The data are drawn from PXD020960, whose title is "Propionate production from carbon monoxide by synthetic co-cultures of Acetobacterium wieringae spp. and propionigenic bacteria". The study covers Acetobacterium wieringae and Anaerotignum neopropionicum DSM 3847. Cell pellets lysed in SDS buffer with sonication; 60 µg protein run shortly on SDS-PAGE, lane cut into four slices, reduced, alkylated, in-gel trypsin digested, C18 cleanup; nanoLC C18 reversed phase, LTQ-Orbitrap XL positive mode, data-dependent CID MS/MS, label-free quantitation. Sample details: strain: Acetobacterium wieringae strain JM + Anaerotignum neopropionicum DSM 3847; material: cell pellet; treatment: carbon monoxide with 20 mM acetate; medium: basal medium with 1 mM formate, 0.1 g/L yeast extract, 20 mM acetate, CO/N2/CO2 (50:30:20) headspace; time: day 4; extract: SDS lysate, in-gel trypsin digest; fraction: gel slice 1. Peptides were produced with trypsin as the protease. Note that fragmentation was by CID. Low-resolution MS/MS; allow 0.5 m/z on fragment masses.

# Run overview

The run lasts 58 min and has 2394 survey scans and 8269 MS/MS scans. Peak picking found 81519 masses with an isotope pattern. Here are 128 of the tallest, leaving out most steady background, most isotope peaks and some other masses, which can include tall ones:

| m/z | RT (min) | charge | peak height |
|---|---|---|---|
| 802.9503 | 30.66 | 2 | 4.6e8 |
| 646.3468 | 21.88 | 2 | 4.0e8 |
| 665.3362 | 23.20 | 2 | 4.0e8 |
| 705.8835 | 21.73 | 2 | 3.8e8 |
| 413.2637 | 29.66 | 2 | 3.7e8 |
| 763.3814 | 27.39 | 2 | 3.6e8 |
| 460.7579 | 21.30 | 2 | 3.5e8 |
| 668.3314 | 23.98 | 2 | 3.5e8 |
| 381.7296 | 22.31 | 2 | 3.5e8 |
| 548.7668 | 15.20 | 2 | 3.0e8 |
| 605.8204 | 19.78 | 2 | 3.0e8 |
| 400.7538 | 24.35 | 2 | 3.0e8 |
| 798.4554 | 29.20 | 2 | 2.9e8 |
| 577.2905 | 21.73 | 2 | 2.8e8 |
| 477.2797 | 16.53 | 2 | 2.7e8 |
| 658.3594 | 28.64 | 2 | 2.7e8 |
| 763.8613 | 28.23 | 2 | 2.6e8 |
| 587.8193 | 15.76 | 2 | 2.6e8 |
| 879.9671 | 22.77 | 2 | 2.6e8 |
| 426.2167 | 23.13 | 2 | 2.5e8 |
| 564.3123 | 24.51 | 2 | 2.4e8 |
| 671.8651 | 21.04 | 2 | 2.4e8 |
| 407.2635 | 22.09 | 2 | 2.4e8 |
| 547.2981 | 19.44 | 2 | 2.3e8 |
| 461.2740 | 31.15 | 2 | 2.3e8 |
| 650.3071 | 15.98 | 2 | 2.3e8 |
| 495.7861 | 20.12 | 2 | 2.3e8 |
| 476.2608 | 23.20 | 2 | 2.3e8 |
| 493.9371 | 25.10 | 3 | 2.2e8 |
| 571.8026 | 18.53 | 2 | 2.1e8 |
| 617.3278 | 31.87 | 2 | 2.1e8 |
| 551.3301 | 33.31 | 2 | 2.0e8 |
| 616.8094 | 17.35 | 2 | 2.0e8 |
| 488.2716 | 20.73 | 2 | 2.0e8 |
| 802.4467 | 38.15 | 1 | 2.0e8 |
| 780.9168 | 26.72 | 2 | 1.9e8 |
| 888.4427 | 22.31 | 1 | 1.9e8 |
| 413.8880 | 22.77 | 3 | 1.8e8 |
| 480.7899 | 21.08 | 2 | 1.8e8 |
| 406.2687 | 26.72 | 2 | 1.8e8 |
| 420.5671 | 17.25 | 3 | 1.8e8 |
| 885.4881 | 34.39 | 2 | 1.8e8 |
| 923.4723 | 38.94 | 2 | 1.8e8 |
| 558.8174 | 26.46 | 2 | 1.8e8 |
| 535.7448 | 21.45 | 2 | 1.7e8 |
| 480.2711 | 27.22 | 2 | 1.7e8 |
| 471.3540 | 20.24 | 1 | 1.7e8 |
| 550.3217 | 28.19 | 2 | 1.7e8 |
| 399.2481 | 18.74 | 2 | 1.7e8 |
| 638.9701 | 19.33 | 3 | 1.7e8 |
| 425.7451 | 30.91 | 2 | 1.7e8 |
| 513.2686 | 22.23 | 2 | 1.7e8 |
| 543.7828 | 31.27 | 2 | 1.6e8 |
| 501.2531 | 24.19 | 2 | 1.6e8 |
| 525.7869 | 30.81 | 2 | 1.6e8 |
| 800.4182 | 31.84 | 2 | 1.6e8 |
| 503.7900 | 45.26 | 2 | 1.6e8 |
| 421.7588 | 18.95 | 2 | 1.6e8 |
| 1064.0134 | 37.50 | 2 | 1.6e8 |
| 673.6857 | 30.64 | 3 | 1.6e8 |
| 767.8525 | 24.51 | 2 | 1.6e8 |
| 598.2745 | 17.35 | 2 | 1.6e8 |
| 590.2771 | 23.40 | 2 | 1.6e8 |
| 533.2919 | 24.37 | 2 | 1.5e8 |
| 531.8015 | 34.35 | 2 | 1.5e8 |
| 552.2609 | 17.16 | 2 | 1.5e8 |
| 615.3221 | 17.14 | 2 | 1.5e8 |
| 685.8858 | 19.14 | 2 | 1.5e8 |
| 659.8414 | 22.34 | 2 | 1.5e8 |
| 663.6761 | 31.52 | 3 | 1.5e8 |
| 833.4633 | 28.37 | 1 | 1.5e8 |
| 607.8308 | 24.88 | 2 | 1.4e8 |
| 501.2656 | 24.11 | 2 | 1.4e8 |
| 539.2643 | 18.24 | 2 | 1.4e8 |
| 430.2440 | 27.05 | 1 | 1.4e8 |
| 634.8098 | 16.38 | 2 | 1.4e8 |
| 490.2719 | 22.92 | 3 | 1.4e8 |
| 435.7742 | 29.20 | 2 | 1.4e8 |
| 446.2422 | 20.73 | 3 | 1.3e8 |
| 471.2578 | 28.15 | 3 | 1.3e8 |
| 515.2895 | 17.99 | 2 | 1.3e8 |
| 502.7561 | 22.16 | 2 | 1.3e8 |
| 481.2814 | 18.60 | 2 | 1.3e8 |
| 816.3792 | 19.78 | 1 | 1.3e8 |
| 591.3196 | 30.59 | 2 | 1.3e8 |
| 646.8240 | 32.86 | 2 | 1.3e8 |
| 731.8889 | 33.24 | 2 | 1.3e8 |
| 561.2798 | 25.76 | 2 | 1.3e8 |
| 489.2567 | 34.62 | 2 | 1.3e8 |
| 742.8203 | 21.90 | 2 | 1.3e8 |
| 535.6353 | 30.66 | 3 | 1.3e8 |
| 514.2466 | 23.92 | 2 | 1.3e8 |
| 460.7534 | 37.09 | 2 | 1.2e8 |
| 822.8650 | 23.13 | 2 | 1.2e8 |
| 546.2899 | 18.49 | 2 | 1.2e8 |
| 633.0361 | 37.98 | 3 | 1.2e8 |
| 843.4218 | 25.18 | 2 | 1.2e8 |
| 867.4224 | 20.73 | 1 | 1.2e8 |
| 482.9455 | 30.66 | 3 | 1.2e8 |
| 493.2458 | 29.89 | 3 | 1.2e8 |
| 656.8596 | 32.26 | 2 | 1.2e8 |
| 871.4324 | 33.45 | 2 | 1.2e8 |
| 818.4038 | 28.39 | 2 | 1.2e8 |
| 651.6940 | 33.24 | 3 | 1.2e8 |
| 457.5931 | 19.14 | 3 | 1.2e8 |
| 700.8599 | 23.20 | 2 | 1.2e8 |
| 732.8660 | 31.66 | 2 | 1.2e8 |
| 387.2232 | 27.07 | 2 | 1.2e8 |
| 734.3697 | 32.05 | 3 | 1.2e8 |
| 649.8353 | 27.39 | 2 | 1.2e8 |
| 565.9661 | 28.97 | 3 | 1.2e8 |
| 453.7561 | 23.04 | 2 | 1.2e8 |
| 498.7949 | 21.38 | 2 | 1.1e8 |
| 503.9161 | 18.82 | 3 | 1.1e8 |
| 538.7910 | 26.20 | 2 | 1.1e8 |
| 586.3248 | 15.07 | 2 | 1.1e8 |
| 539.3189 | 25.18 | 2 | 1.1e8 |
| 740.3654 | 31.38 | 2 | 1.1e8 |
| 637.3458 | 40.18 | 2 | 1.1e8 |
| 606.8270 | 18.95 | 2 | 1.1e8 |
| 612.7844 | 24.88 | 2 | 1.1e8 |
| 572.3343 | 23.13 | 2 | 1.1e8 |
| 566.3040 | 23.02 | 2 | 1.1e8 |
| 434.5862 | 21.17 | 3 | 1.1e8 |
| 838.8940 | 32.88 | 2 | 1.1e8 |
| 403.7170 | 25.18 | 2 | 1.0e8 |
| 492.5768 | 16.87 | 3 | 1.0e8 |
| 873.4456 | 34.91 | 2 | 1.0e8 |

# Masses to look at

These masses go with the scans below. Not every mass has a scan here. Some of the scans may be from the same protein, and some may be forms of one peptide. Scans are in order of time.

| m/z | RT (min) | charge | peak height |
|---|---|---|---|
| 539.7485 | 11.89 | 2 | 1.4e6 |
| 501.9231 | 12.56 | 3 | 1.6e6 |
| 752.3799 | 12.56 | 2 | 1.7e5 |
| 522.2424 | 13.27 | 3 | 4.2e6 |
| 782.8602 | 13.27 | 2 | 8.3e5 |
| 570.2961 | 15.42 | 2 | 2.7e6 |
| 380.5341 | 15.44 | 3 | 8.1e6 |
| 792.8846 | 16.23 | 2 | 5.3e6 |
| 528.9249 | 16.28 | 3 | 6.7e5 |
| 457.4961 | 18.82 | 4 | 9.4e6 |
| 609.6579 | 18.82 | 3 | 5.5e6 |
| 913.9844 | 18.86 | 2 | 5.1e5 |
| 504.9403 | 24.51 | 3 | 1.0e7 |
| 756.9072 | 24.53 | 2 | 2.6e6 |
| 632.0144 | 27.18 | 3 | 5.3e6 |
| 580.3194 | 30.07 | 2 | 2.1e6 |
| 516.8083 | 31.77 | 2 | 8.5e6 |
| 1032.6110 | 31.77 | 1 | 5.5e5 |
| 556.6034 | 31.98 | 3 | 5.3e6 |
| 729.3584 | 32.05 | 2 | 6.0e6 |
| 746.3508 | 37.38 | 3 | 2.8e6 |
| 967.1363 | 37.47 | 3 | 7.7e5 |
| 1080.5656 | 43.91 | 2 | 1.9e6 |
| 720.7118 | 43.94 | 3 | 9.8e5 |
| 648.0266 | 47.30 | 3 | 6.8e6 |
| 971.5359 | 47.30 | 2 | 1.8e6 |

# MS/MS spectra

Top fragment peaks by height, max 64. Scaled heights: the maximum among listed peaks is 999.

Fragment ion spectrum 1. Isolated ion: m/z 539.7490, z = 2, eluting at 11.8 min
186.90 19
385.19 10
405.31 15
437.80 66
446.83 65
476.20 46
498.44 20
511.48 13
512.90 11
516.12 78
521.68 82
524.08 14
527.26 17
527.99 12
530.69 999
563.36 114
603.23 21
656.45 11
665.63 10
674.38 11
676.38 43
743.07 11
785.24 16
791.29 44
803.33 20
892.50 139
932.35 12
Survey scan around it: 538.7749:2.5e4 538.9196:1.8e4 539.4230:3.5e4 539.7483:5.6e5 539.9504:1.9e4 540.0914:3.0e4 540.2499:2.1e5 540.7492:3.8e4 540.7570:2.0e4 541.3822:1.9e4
Proposed peptide: GETDLSAEEK
Estimated confidence: firm, 99%
Other contenders: none close
Protein: DNA-directed RNA polymerase subunit beta (rpoB, A0A1F2PEM3)
Annotation:
  530.69 p-H2O 2+
  892.50 y8
  563.36 y5
  516.12 b5
  437.80 y8-H2O 2+
  446.83 y8 2+
  476.20 y4
  791.29 y7
  676.38 y6
  603.23 b6
  498.44 b5-H2O
  803.33 b8

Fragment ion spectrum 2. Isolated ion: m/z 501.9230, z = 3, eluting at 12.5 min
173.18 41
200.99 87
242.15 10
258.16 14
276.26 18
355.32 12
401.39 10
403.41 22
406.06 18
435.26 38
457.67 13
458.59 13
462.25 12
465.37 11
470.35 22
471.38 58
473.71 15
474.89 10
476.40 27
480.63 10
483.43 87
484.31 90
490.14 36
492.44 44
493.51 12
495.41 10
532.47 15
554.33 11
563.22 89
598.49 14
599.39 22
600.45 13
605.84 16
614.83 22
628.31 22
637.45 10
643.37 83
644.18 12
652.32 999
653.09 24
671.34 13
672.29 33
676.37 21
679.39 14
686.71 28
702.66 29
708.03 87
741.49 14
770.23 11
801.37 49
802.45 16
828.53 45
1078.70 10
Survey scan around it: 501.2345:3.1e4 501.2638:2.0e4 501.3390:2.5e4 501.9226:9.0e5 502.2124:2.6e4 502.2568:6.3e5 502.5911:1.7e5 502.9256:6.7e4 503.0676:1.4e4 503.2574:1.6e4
Relative to scan 1, the neutral mass is about 425.26 Da heavier. Recurring here: scan 1's y4, y5 and y6.
Proposed peptide: VTPKGETDLSAEEK
Estimated confidence: firm, 99%
Other contenders: none close
Protein: DNA-directed RNA polymerase subunit beta (rpoB, A0A1F2PEM3)
Annotation:
  652.32 y12 2+
  563.22 y5
  200.99 b2
  483.43 b5
  643.37 y12-H2O 2+
  471.38 b9 2+
  828.53 b8
  173.18 a2
  476.40 y4
  614.83 b12 2+
  676.37 y6

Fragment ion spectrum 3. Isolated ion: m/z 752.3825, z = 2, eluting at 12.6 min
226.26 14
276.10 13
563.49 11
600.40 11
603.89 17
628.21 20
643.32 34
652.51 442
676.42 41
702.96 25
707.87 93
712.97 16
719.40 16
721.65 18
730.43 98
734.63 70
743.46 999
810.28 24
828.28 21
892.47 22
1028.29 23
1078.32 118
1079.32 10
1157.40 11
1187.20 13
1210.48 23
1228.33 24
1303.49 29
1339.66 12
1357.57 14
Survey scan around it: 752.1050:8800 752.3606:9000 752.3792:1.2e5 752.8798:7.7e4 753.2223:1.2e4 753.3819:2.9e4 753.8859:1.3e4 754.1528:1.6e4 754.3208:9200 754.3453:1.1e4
The same neutral mass as scan 2, at another charge and at about the same time. The peaks in common include scan 2's b8, y6 and y12 2+.
Proposed peptide: VTPKGETDLSAEEK
Estimated confidence: firm, 99%
Other contenders: none close
Protein: DNA-directed RNA polymerase subunit beta (rpoB, A0A1F2PEM3)
Annotation:
  743.46 p-H2O 2+
  652.51 y12 2+
  1078.32 y10
  676.42 y6
  643.32 y12-H2O 2+
  1303.49 y12
  702.96 y13 2+
  810.28 b8-H2O
  1228.33 b12
  1210.48 b12-H2O
  1028.29 b10
  892.47 y8
  828.28 b8
  1357.57 b13
  276.10 y2
  1079.32 y10 isotope

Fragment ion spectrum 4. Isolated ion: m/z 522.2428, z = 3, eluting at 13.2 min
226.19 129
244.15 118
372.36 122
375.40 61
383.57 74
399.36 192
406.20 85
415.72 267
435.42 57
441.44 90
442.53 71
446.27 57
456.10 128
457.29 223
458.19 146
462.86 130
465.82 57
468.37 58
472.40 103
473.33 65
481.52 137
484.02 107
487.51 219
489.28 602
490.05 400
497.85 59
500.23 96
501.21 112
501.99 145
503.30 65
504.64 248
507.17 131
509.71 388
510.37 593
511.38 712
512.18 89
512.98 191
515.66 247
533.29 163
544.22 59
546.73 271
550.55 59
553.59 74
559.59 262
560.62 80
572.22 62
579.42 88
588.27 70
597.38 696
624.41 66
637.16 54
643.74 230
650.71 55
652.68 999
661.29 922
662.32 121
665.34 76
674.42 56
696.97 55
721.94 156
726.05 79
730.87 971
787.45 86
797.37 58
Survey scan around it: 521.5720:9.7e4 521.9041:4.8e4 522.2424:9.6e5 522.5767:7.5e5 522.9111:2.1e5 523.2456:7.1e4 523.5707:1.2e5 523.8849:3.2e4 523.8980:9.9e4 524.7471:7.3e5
Proposed peptide: NEQTAPHYASGYAR
Estimated confidence: firm, 99%
Other contenders: none close
Protein: Acetolactate synthase (ilvB_2, A0A1F2PI33)
Annotation:
  661.29 y12 2+
  511.38 y9 2+
  597.38 y11 2+
  546.73 y10 2+
  507.17 b9 2+
  456.10 b4-NH3
  244.15 b2
  441.44 y12 3+
  787.45 y7
  726.05 y13 2+
  624.41 y6
  544.22 b5

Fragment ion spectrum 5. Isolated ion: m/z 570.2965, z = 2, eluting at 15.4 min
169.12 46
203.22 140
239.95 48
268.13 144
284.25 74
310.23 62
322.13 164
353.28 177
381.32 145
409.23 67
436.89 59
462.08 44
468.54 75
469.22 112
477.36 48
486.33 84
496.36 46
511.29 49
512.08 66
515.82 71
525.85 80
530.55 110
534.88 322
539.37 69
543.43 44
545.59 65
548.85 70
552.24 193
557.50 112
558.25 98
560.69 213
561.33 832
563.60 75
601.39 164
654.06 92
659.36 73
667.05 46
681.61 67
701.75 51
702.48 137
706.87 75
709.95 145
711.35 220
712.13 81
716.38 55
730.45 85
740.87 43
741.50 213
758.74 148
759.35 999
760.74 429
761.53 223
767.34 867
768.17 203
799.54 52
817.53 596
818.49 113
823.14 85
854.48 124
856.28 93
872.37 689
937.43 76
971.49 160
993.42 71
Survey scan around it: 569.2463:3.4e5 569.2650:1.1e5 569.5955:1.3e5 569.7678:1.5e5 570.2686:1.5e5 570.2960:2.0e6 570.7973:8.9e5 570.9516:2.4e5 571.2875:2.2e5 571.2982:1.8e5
Proposed peptide: APVIGTGMEHK
Estimated confidence: firm, 99%
Other contenders: none close
Protein: DNA-directed RNA polymerase subunit beta (rpoB, A0A1F2PEM3)
Annotation:
  759.35 y7
  561.33 p-H2O 2+
  872.37 y8
  534.88 y10 2+
  353.28 a4
  601.39 y5
  971.49 y9
  381.32 b4
  268.13 b3
  702.48 y6
  854.48 y8-H2O
  856.28 b9
  486.33 y9 2+
  284.25 y2
  993.42 b10
  539.37 b6
  436.89 y8 2+
  511.29 a6
  169.12 b2

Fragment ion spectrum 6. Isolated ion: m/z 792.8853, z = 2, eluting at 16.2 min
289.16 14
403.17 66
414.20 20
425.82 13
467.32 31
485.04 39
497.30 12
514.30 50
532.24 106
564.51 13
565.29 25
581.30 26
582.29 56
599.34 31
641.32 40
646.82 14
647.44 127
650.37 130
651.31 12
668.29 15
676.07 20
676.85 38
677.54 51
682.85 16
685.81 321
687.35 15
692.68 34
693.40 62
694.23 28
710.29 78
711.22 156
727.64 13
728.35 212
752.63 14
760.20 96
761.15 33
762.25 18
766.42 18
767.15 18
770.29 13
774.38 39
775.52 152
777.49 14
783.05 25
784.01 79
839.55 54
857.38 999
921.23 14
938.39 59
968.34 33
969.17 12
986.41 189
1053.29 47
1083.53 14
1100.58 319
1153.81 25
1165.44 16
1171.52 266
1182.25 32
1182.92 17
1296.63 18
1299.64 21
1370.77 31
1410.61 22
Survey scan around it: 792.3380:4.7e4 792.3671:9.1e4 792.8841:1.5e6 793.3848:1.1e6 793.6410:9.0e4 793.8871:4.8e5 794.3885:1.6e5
Proposed peptide: TIAQANEPLDENNR
Estimated confidence: firm, 99%
Other contenders: none close
Protein: DNA-directed RNA polymerase subunit beta (rpoB, A0A1F2PEM3)
Annotation:
  857.38 y7
  685.81 y12 2+
  1100.58 y9
  1171.52 y10
  728.35 b7
  986.41 y8
  711.22 b7-NH3
  650.37 y11 2+
  647.44 y5
  532.24 y4
  760.20 y6
  784.01 p-H2O 2+
  710.29 b7-H2O
  403.17 y3
  938.39 b9
  582.29 b6-NH3
  514.30 y4-H2O
  641.32 y11-H2O 2+
  676.85 y12-H2O 2+
  968.34 y8-H2O
  761.15 y6 isotope
  467.32 b5-H2O
  599.34 b6
  581.30 b6-H2O
  1410.61 b13
  1299.64 y11
  289.16 y2
  969.17 y8-H2O isotope

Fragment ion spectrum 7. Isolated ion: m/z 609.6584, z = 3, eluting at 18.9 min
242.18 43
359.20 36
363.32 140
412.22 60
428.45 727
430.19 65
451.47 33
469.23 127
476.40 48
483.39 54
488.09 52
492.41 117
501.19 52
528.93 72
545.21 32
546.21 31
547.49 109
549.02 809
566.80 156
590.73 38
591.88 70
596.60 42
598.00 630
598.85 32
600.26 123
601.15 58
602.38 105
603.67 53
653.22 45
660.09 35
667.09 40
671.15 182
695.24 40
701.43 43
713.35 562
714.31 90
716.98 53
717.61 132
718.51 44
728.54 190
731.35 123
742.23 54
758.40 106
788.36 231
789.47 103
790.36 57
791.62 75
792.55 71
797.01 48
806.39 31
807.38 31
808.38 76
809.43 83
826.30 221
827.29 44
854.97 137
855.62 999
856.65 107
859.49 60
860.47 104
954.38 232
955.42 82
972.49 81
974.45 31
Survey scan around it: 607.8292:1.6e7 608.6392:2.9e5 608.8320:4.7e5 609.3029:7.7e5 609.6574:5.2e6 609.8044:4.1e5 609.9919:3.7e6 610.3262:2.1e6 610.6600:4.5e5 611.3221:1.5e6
Proposed peptide: ENKDEDLKPGVNTLVR
Estimated confidence: firm, 99%
Other contenders: none close
Protein: DNA-directed RNA polymerase subunit beta (rpoB, A0A1F2PEM3)
Annotation:
  855.62 y8
  549.02 y10 2+
  428.45 y8 2+
  713.35 b6-H2O
  826.30 b7-H2O
  728.54 y13 2+
  671.15 y12 2+
  566.80 y15 3+
  469.23 b4-H2O
  731.35 b6
  492.41 y9 2+
  856.65 y8 isotope
  758.40 y7
  602.38 y5
  972.49 b8
  827.29 b7-H2O isotope
  701.43 y6

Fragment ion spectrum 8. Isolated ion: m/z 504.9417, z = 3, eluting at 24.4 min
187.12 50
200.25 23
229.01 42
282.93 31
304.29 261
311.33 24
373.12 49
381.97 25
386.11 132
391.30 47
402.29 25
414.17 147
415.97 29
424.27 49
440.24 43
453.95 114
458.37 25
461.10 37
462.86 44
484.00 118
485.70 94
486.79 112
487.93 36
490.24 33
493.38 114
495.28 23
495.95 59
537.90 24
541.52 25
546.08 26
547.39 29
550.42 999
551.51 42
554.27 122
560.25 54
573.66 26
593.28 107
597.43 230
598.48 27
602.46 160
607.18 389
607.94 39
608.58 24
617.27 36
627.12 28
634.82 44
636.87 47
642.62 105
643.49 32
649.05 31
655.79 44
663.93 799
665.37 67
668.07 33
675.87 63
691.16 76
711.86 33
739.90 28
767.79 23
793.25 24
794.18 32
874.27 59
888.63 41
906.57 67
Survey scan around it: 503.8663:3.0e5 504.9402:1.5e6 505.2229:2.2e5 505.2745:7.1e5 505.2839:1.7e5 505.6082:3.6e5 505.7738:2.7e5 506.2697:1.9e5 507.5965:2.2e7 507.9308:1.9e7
Proposed peptide: GENIPKPGIPESFK
Estimated confidence: good, 90%
Other contenders: none close
Protein: DNA-directed RNA polymerase subunit beta (rpoB, A0A1F2PEM3)
Annotation:
  550.42 y10 2+
  663.93 y12 2+
  607.18 y5 or y11 2+
  304.29 y5 2+
  414.17 b4
  386.11 a4
  453.95 b9 2+
  906.57 b9
  187.12 b2

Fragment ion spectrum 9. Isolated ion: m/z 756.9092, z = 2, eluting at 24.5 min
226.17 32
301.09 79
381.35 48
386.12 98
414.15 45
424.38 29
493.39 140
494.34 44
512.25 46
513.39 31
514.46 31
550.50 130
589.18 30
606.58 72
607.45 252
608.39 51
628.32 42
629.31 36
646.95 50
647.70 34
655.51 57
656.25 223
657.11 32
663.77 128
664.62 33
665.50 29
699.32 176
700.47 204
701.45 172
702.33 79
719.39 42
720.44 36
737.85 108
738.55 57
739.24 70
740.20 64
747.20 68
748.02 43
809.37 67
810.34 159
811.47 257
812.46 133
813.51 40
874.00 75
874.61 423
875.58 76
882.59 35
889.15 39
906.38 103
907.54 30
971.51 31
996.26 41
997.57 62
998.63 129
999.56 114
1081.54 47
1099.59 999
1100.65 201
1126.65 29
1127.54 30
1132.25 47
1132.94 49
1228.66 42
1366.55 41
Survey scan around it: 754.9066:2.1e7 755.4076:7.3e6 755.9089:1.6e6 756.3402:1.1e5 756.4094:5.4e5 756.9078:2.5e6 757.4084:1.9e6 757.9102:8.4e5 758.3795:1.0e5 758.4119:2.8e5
Same neutral mass as scan 8, in a different charge state and at about the same time. The peaks in common include that scan's b4, b9, y10 2+ and y12 2+.
Proposed peptide: GENIPKPGIPESFK
Estimated confidence: firm, 99%
Other contenders: none close
Protein: DNA-directed RNA polymerase subunit beta (rpoB, A0A1F2PEM3)
Annotation:
  1099.59 y10
  874.61 y8
  607.45 y5
  1100.65 y10 isotope
  550.50 y10 2+
  663.77 y12 2+
  906.38 b9
  386.12 a4
  301.09 b3
  875.58 y8 isotope
  608.39 y5 isotope
  381.35 y3
  1081.54 y10-H2O
  414.15 b4
  1366.55 b13
  589.18 y5-H2O
  907.54 b9 isotope

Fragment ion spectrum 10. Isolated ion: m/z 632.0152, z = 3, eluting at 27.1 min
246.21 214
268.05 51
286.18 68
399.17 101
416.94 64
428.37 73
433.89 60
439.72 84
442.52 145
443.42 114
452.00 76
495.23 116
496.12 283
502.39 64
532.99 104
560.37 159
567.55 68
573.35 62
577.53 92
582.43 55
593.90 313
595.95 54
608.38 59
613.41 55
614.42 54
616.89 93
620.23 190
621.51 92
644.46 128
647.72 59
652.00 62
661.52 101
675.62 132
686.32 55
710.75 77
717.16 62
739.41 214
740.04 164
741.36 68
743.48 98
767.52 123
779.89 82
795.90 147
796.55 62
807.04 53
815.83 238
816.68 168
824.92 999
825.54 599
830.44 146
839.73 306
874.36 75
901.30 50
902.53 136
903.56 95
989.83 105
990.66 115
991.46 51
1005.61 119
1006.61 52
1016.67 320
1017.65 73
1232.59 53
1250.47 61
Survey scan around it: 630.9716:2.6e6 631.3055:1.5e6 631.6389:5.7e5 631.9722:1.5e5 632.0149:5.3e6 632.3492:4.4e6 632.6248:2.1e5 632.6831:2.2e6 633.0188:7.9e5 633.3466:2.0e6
Proposed peptide: DTSLKVPHGESGIVLDVK
Estimated confidence: firm, 99%
Other contenders: none close
Protein: DNA-directed RNA polymerase subunit beta (rpoB, A0A1F2PEM3)
Annotation:
  824.92 b16 2+
  1016.67 y10
  593.90 y17 3+
  839.73 y16 2+
  739.41 y14 2+
  246.21 y2
  560.37 y16 3+
  795.90 y15 2+
  830.44 y8
  675.62 y13 2+
  644.46 b6
  767.52 b15 2+
  532.99 b10 2+
  399.17 b4-H2O
  661.52 b13 2+
  743.48 y7
  616.89 y12-H2O 2+
  577.53 y11 2+
  439.72 b8 2+
  1017.65 y10 isotope
  741.36 b7
  286.18 b3-H2O
  573.35 y5
  686.32 y6
  595.95 b12-H2O 2+

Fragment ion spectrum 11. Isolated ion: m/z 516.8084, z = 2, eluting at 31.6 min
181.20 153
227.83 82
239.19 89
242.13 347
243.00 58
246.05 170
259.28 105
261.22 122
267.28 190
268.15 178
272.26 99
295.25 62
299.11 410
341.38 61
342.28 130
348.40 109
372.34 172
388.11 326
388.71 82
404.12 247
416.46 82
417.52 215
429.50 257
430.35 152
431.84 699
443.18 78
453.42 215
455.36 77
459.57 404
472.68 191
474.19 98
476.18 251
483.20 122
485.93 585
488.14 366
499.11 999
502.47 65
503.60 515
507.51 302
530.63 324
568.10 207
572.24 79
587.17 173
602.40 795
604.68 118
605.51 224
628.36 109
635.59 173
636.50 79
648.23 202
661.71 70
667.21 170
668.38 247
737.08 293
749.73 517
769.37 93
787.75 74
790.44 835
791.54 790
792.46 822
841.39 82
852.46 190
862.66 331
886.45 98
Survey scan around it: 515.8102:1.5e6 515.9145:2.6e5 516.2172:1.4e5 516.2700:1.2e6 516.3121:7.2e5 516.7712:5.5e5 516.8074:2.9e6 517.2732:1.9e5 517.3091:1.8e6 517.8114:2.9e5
Proposed peptide: GIIFVGAEVK
Estimated confidence: firm, 99%
Other contenders: none close
Protein: DNA-directed RNA polymerase subunit beta (rpoB, A0A1F2PEM3)
Annotation:
  602.40 y6
  749.73 y7
  503.60 y5
  862.66 y8
  530.63 b5
  429.50 y4-NH3
  787.75 b8
  502.47 a5

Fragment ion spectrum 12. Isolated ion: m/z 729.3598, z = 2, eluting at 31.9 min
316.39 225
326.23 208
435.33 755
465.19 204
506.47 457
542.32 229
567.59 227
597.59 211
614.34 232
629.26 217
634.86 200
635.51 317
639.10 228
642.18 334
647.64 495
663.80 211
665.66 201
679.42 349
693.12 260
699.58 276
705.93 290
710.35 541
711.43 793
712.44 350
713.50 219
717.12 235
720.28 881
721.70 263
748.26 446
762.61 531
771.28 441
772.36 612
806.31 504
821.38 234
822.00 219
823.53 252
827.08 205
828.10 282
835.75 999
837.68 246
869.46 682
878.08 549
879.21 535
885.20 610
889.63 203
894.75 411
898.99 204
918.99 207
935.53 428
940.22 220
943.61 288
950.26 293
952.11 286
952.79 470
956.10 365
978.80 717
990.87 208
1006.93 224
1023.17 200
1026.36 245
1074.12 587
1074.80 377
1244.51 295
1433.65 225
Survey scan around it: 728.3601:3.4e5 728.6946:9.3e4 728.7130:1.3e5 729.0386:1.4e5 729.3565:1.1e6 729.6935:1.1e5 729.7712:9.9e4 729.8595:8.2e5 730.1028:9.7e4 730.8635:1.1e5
Proposed peptide: VNEYGFIEAPYR
Estimated confidence: firm, 99%
Other contenders: none close
Protein: DNA-directed RNA polymerase subunit beta (rpoB, A0A1F2PEM3)
Annotation:
  720.28 p-H2O 2+
  435.33 y3
  710.35 b6
  952.79 y8
  506.47 y4 or b4
  635.51 y5
  823.53 b7
  326.23 b3-NH3

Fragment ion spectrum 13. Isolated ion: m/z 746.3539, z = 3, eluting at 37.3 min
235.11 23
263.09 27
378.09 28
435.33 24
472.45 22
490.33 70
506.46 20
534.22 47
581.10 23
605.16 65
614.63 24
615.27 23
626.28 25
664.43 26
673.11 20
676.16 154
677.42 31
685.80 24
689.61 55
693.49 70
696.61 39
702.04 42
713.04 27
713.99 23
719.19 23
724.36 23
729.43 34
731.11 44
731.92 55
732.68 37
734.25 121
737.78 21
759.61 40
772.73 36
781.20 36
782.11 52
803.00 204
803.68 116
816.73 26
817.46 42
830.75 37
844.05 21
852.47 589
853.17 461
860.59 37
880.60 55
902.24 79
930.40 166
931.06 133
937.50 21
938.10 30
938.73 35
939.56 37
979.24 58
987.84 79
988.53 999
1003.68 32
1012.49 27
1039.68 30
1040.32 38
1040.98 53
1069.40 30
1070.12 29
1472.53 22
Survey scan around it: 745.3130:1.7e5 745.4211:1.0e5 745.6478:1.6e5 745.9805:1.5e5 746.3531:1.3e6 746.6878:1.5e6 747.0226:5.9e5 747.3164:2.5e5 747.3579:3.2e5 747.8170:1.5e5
Proposed peptide: VYDGVVSDEIHYLAADEEGR
Estimated confidence: firm, 99%
Other contenders: none close
Protein: DNA-directed RNA polymerase subunit beta (rpoB, A0A1F2PEM3)
Annotation:
  852.47 y15 2+
  803.00 y14 2+
  930.40 y17 2+
  676.16 y6
  987.84 y18 2+
  490.33 y4
  605.16 y5
  534.22 b5
  1003.68 b18 2+
  1069.40 y19 2+
  378.09 b3
  263.09 b2
  435.33 b4
  615.27 b6-H2O
  235.11 a2

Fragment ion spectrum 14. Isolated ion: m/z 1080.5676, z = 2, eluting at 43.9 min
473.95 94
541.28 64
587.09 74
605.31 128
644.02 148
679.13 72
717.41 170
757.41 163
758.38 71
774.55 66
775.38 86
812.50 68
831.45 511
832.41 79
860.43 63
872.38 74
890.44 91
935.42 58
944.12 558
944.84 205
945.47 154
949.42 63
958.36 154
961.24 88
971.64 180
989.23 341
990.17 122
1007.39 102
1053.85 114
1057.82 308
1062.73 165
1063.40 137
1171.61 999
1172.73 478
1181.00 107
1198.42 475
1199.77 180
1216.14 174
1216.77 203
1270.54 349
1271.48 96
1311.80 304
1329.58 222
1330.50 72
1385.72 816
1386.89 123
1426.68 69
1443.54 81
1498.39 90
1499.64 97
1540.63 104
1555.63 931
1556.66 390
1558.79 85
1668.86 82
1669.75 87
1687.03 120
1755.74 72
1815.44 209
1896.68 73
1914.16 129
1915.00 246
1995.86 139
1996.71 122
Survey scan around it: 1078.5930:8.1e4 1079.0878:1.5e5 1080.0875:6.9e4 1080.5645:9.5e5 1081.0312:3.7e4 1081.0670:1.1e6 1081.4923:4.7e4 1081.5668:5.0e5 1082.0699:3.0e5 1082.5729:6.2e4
Proposed peptide: EFQSLGLDVNILNDQEVVK
Estimated confidence: firm, 99%
Other contenders: none close
Protein: DNA-directed RNA polymerase subunit beta (rpoB, A0A1F2PEM3)
Annotation:
  1171.61 y10
  1555.63 y14
  1385.72 y12
  831.45 y7
  1172.73 y10 isotope
  1556.66 y14 isotope
  1270.54 y11
  989.23 b9
  1057.82 y9
  1311.80 b12-H2O
  1915.00 b17
  1329.58 b12
  1216.77 b11
  971.64 b9-H2O
  717.41 y6
  757.41 b7-H2O
  1995.86 b18-H2O
  605.31 b5
  1386.89 y12 isotope
  1996.71 b18-H2O isotope
  990.17 b9 isotope
  1687.03 b15
  1540.63 b14-H2O
  1271.48 y11 isotope
  890.44 b8
  775.38 b7
  1558.79 b14
  1668.86 y15
  1443.54 b13
  832.41 y7 isotope
  872.38 b8-H2O
  587.09 b5-H2O
  1896.68 b17-H2O
  1755.74 y16
  1330.50 b12 isotope
  1426.68 b13-NH3

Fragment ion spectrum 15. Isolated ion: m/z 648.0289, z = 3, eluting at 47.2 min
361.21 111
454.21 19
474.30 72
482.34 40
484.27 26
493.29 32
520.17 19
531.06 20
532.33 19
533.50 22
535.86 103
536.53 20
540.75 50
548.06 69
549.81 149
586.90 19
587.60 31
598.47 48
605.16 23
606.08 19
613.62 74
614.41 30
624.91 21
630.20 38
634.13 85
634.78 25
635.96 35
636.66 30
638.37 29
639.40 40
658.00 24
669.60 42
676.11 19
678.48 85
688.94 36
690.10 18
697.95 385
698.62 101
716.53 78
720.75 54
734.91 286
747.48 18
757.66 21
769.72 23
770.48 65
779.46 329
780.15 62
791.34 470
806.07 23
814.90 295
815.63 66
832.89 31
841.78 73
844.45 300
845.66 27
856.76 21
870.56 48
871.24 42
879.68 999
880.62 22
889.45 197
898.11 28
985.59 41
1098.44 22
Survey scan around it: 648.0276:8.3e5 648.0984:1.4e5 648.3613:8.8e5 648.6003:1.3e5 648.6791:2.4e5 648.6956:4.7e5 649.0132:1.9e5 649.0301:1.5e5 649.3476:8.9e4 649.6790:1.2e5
Proposed peptide: ALEAYGAAHTLQEILTIK
Estimated confidence: firm, 99%
Other contenders: none close
Protein: DNA-directed RNA polymerase subunit beta (rpoB, A0A1F2PEM3)
Annotation:
  879.68 y16 2+
  791.34 b15 2+
  697.95 y13 2+
  779.46 y14 2+
  844.45 y7
  814.90 y15 2+
  734.91 b14 2+
  889.45 b17-H2O 2+
  549.81 b11 2+
  361.21 y3
  634.13 y11 2+
  678.48 b13 2+
  716.53 y6
  474.30 y4
  598.47 y10 2+
  985.59 b10
  493.29 b10 2+
  1098.44 b11

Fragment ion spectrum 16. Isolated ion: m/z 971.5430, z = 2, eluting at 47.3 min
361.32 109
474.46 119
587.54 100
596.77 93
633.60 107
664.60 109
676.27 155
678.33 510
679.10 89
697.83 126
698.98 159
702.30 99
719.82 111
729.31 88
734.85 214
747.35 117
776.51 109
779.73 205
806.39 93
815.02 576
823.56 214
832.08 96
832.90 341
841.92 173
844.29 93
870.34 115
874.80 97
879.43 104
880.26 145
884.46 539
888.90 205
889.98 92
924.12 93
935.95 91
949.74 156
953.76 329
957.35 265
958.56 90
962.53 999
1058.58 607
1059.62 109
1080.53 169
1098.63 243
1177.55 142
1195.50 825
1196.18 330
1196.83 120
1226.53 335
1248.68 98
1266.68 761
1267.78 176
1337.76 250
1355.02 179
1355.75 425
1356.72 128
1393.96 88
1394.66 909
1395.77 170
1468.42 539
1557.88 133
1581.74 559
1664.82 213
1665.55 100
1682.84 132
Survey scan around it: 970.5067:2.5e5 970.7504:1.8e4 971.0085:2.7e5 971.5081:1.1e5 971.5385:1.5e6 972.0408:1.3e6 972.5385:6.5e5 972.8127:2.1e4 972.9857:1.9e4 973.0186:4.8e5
Same neutral mass as scan 15, in a different charge state and at about the same time. The peaks in common include that scan's b13 2+, b14 2+, y3, y4, y7, y13 2+, y15 2+ and y16 2+.
Proposed peptide: ALEAYGAAHTLQEILTIK
Estimated confidence: firm, 99%
Other contenders: none close
Protein: DNA-directed RNA polymerase subunit beta (rpoB, A0A1F2PEM3)
Annotation:
  962.53 p-H2O 2+
  1394.66 y13
  1195.50 y10
  1266.68 y11
  1058.58 y9
  815.02 y15 2+
  1581.74 b15
  884.46 b9
  678.33 b13 2+
  1355.75 b13
  1226.53 b12
  957.35 y8 or a10
  1337.76 y12
  1098.63 b11
  734.85 b14 2+
  1664.82 b16-H2O
  1267.78 y11 isotope
  841.92 b16 2+
  1395.77 y13 isotope
  1080.53 b11-H2O
  676.27 b7
  1177.55 y10-H2O
  1557.88 y14
  1682.84 b16
  1356.72 b13 isotope
  697.83 y13 2+
  474.46 y4
  747.35 b8
  1059.62 y9 isotope
  361.32 y3
  879.43 y16 2+
  587.54 y5
  1248.68 y11-H2O
  844.29 y7
  935.95 y17 2+
  729.31 b8-H2O

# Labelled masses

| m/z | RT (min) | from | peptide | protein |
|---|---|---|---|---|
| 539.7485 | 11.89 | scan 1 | GETDLSAEEK | rpoB |
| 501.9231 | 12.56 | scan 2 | VTPKGETDLSAEEK | rpoB |
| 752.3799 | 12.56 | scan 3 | VTPKGETDLSAEEK | rpoB |
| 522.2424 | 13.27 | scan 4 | NEQTAPHYASGYAR | Acetolactate synthase (A0A1F2PI33) |
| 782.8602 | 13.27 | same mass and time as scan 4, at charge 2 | NEQTAPHYASGYAR | Acetolactate synthase (A0A1F2PI33) |
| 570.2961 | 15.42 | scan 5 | APVIGTGMEHK | rpoB |
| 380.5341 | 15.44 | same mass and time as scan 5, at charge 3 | APVIGTGMEHK | rpoB |
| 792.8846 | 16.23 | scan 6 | TIAQANEPLDENNR | rpoB |
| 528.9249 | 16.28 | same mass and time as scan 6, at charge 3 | TIAQANEPLDENNR | rpoB |
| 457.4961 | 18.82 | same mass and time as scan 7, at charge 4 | ENKDEDLKPGVNTLVR | rpoB |
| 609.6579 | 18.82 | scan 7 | ENKDEDLKPGVNTLVR | rpoB |
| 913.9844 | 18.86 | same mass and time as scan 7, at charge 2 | ENKDEDLKPGVNTLVR | rpoB |
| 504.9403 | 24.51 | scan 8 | GENIPKPGIPESFK | rpoB |
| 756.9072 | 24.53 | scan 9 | GENIPKPGIPESFK | rpoB |
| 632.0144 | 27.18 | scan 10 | DTSLKVPHGESGIVLDVK | rpoB |
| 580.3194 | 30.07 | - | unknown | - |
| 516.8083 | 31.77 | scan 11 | GIIFVGAEVK | rpoB |
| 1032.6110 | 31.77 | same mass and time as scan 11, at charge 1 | GIIFVGAEVK | rpoB |
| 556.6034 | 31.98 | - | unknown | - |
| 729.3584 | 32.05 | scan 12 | VNEYGFIEAPYR | rpoB |
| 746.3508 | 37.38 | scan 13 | VYDGVVSDEIHYLAADEEGR | rpoB |
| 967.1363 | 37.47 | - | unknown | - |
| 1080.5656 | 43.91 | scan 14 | EFQSLGLDVNILNDQEVVK | rpoB |
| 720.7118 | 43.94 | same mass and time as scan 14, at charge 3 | EFQSLGLDVNILNDQEVVK | rpoB |
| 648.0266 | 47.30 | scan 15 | ALEAYGAAHTLQEILTIK | rpoB |
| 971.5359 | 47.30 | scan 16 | ALEAYGAAHTLQEILTIK | rpoB |

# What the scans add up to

- Scans 1, 2, 3, 5, 6, 7, 8, 9, 10, 11, 12, 13, 14, 15 and 16: 12 peptides of DNA-directed RNA polymerase subunit beta (rpoB, A0A1F2PEM3). These scans cover residues 562-573, 575-594, 596-609, 680-690, 845-854, 863-876, 891-908, 913-928, 1100-1117, 1134-1147 and 1152-1170 of its 1223 residues.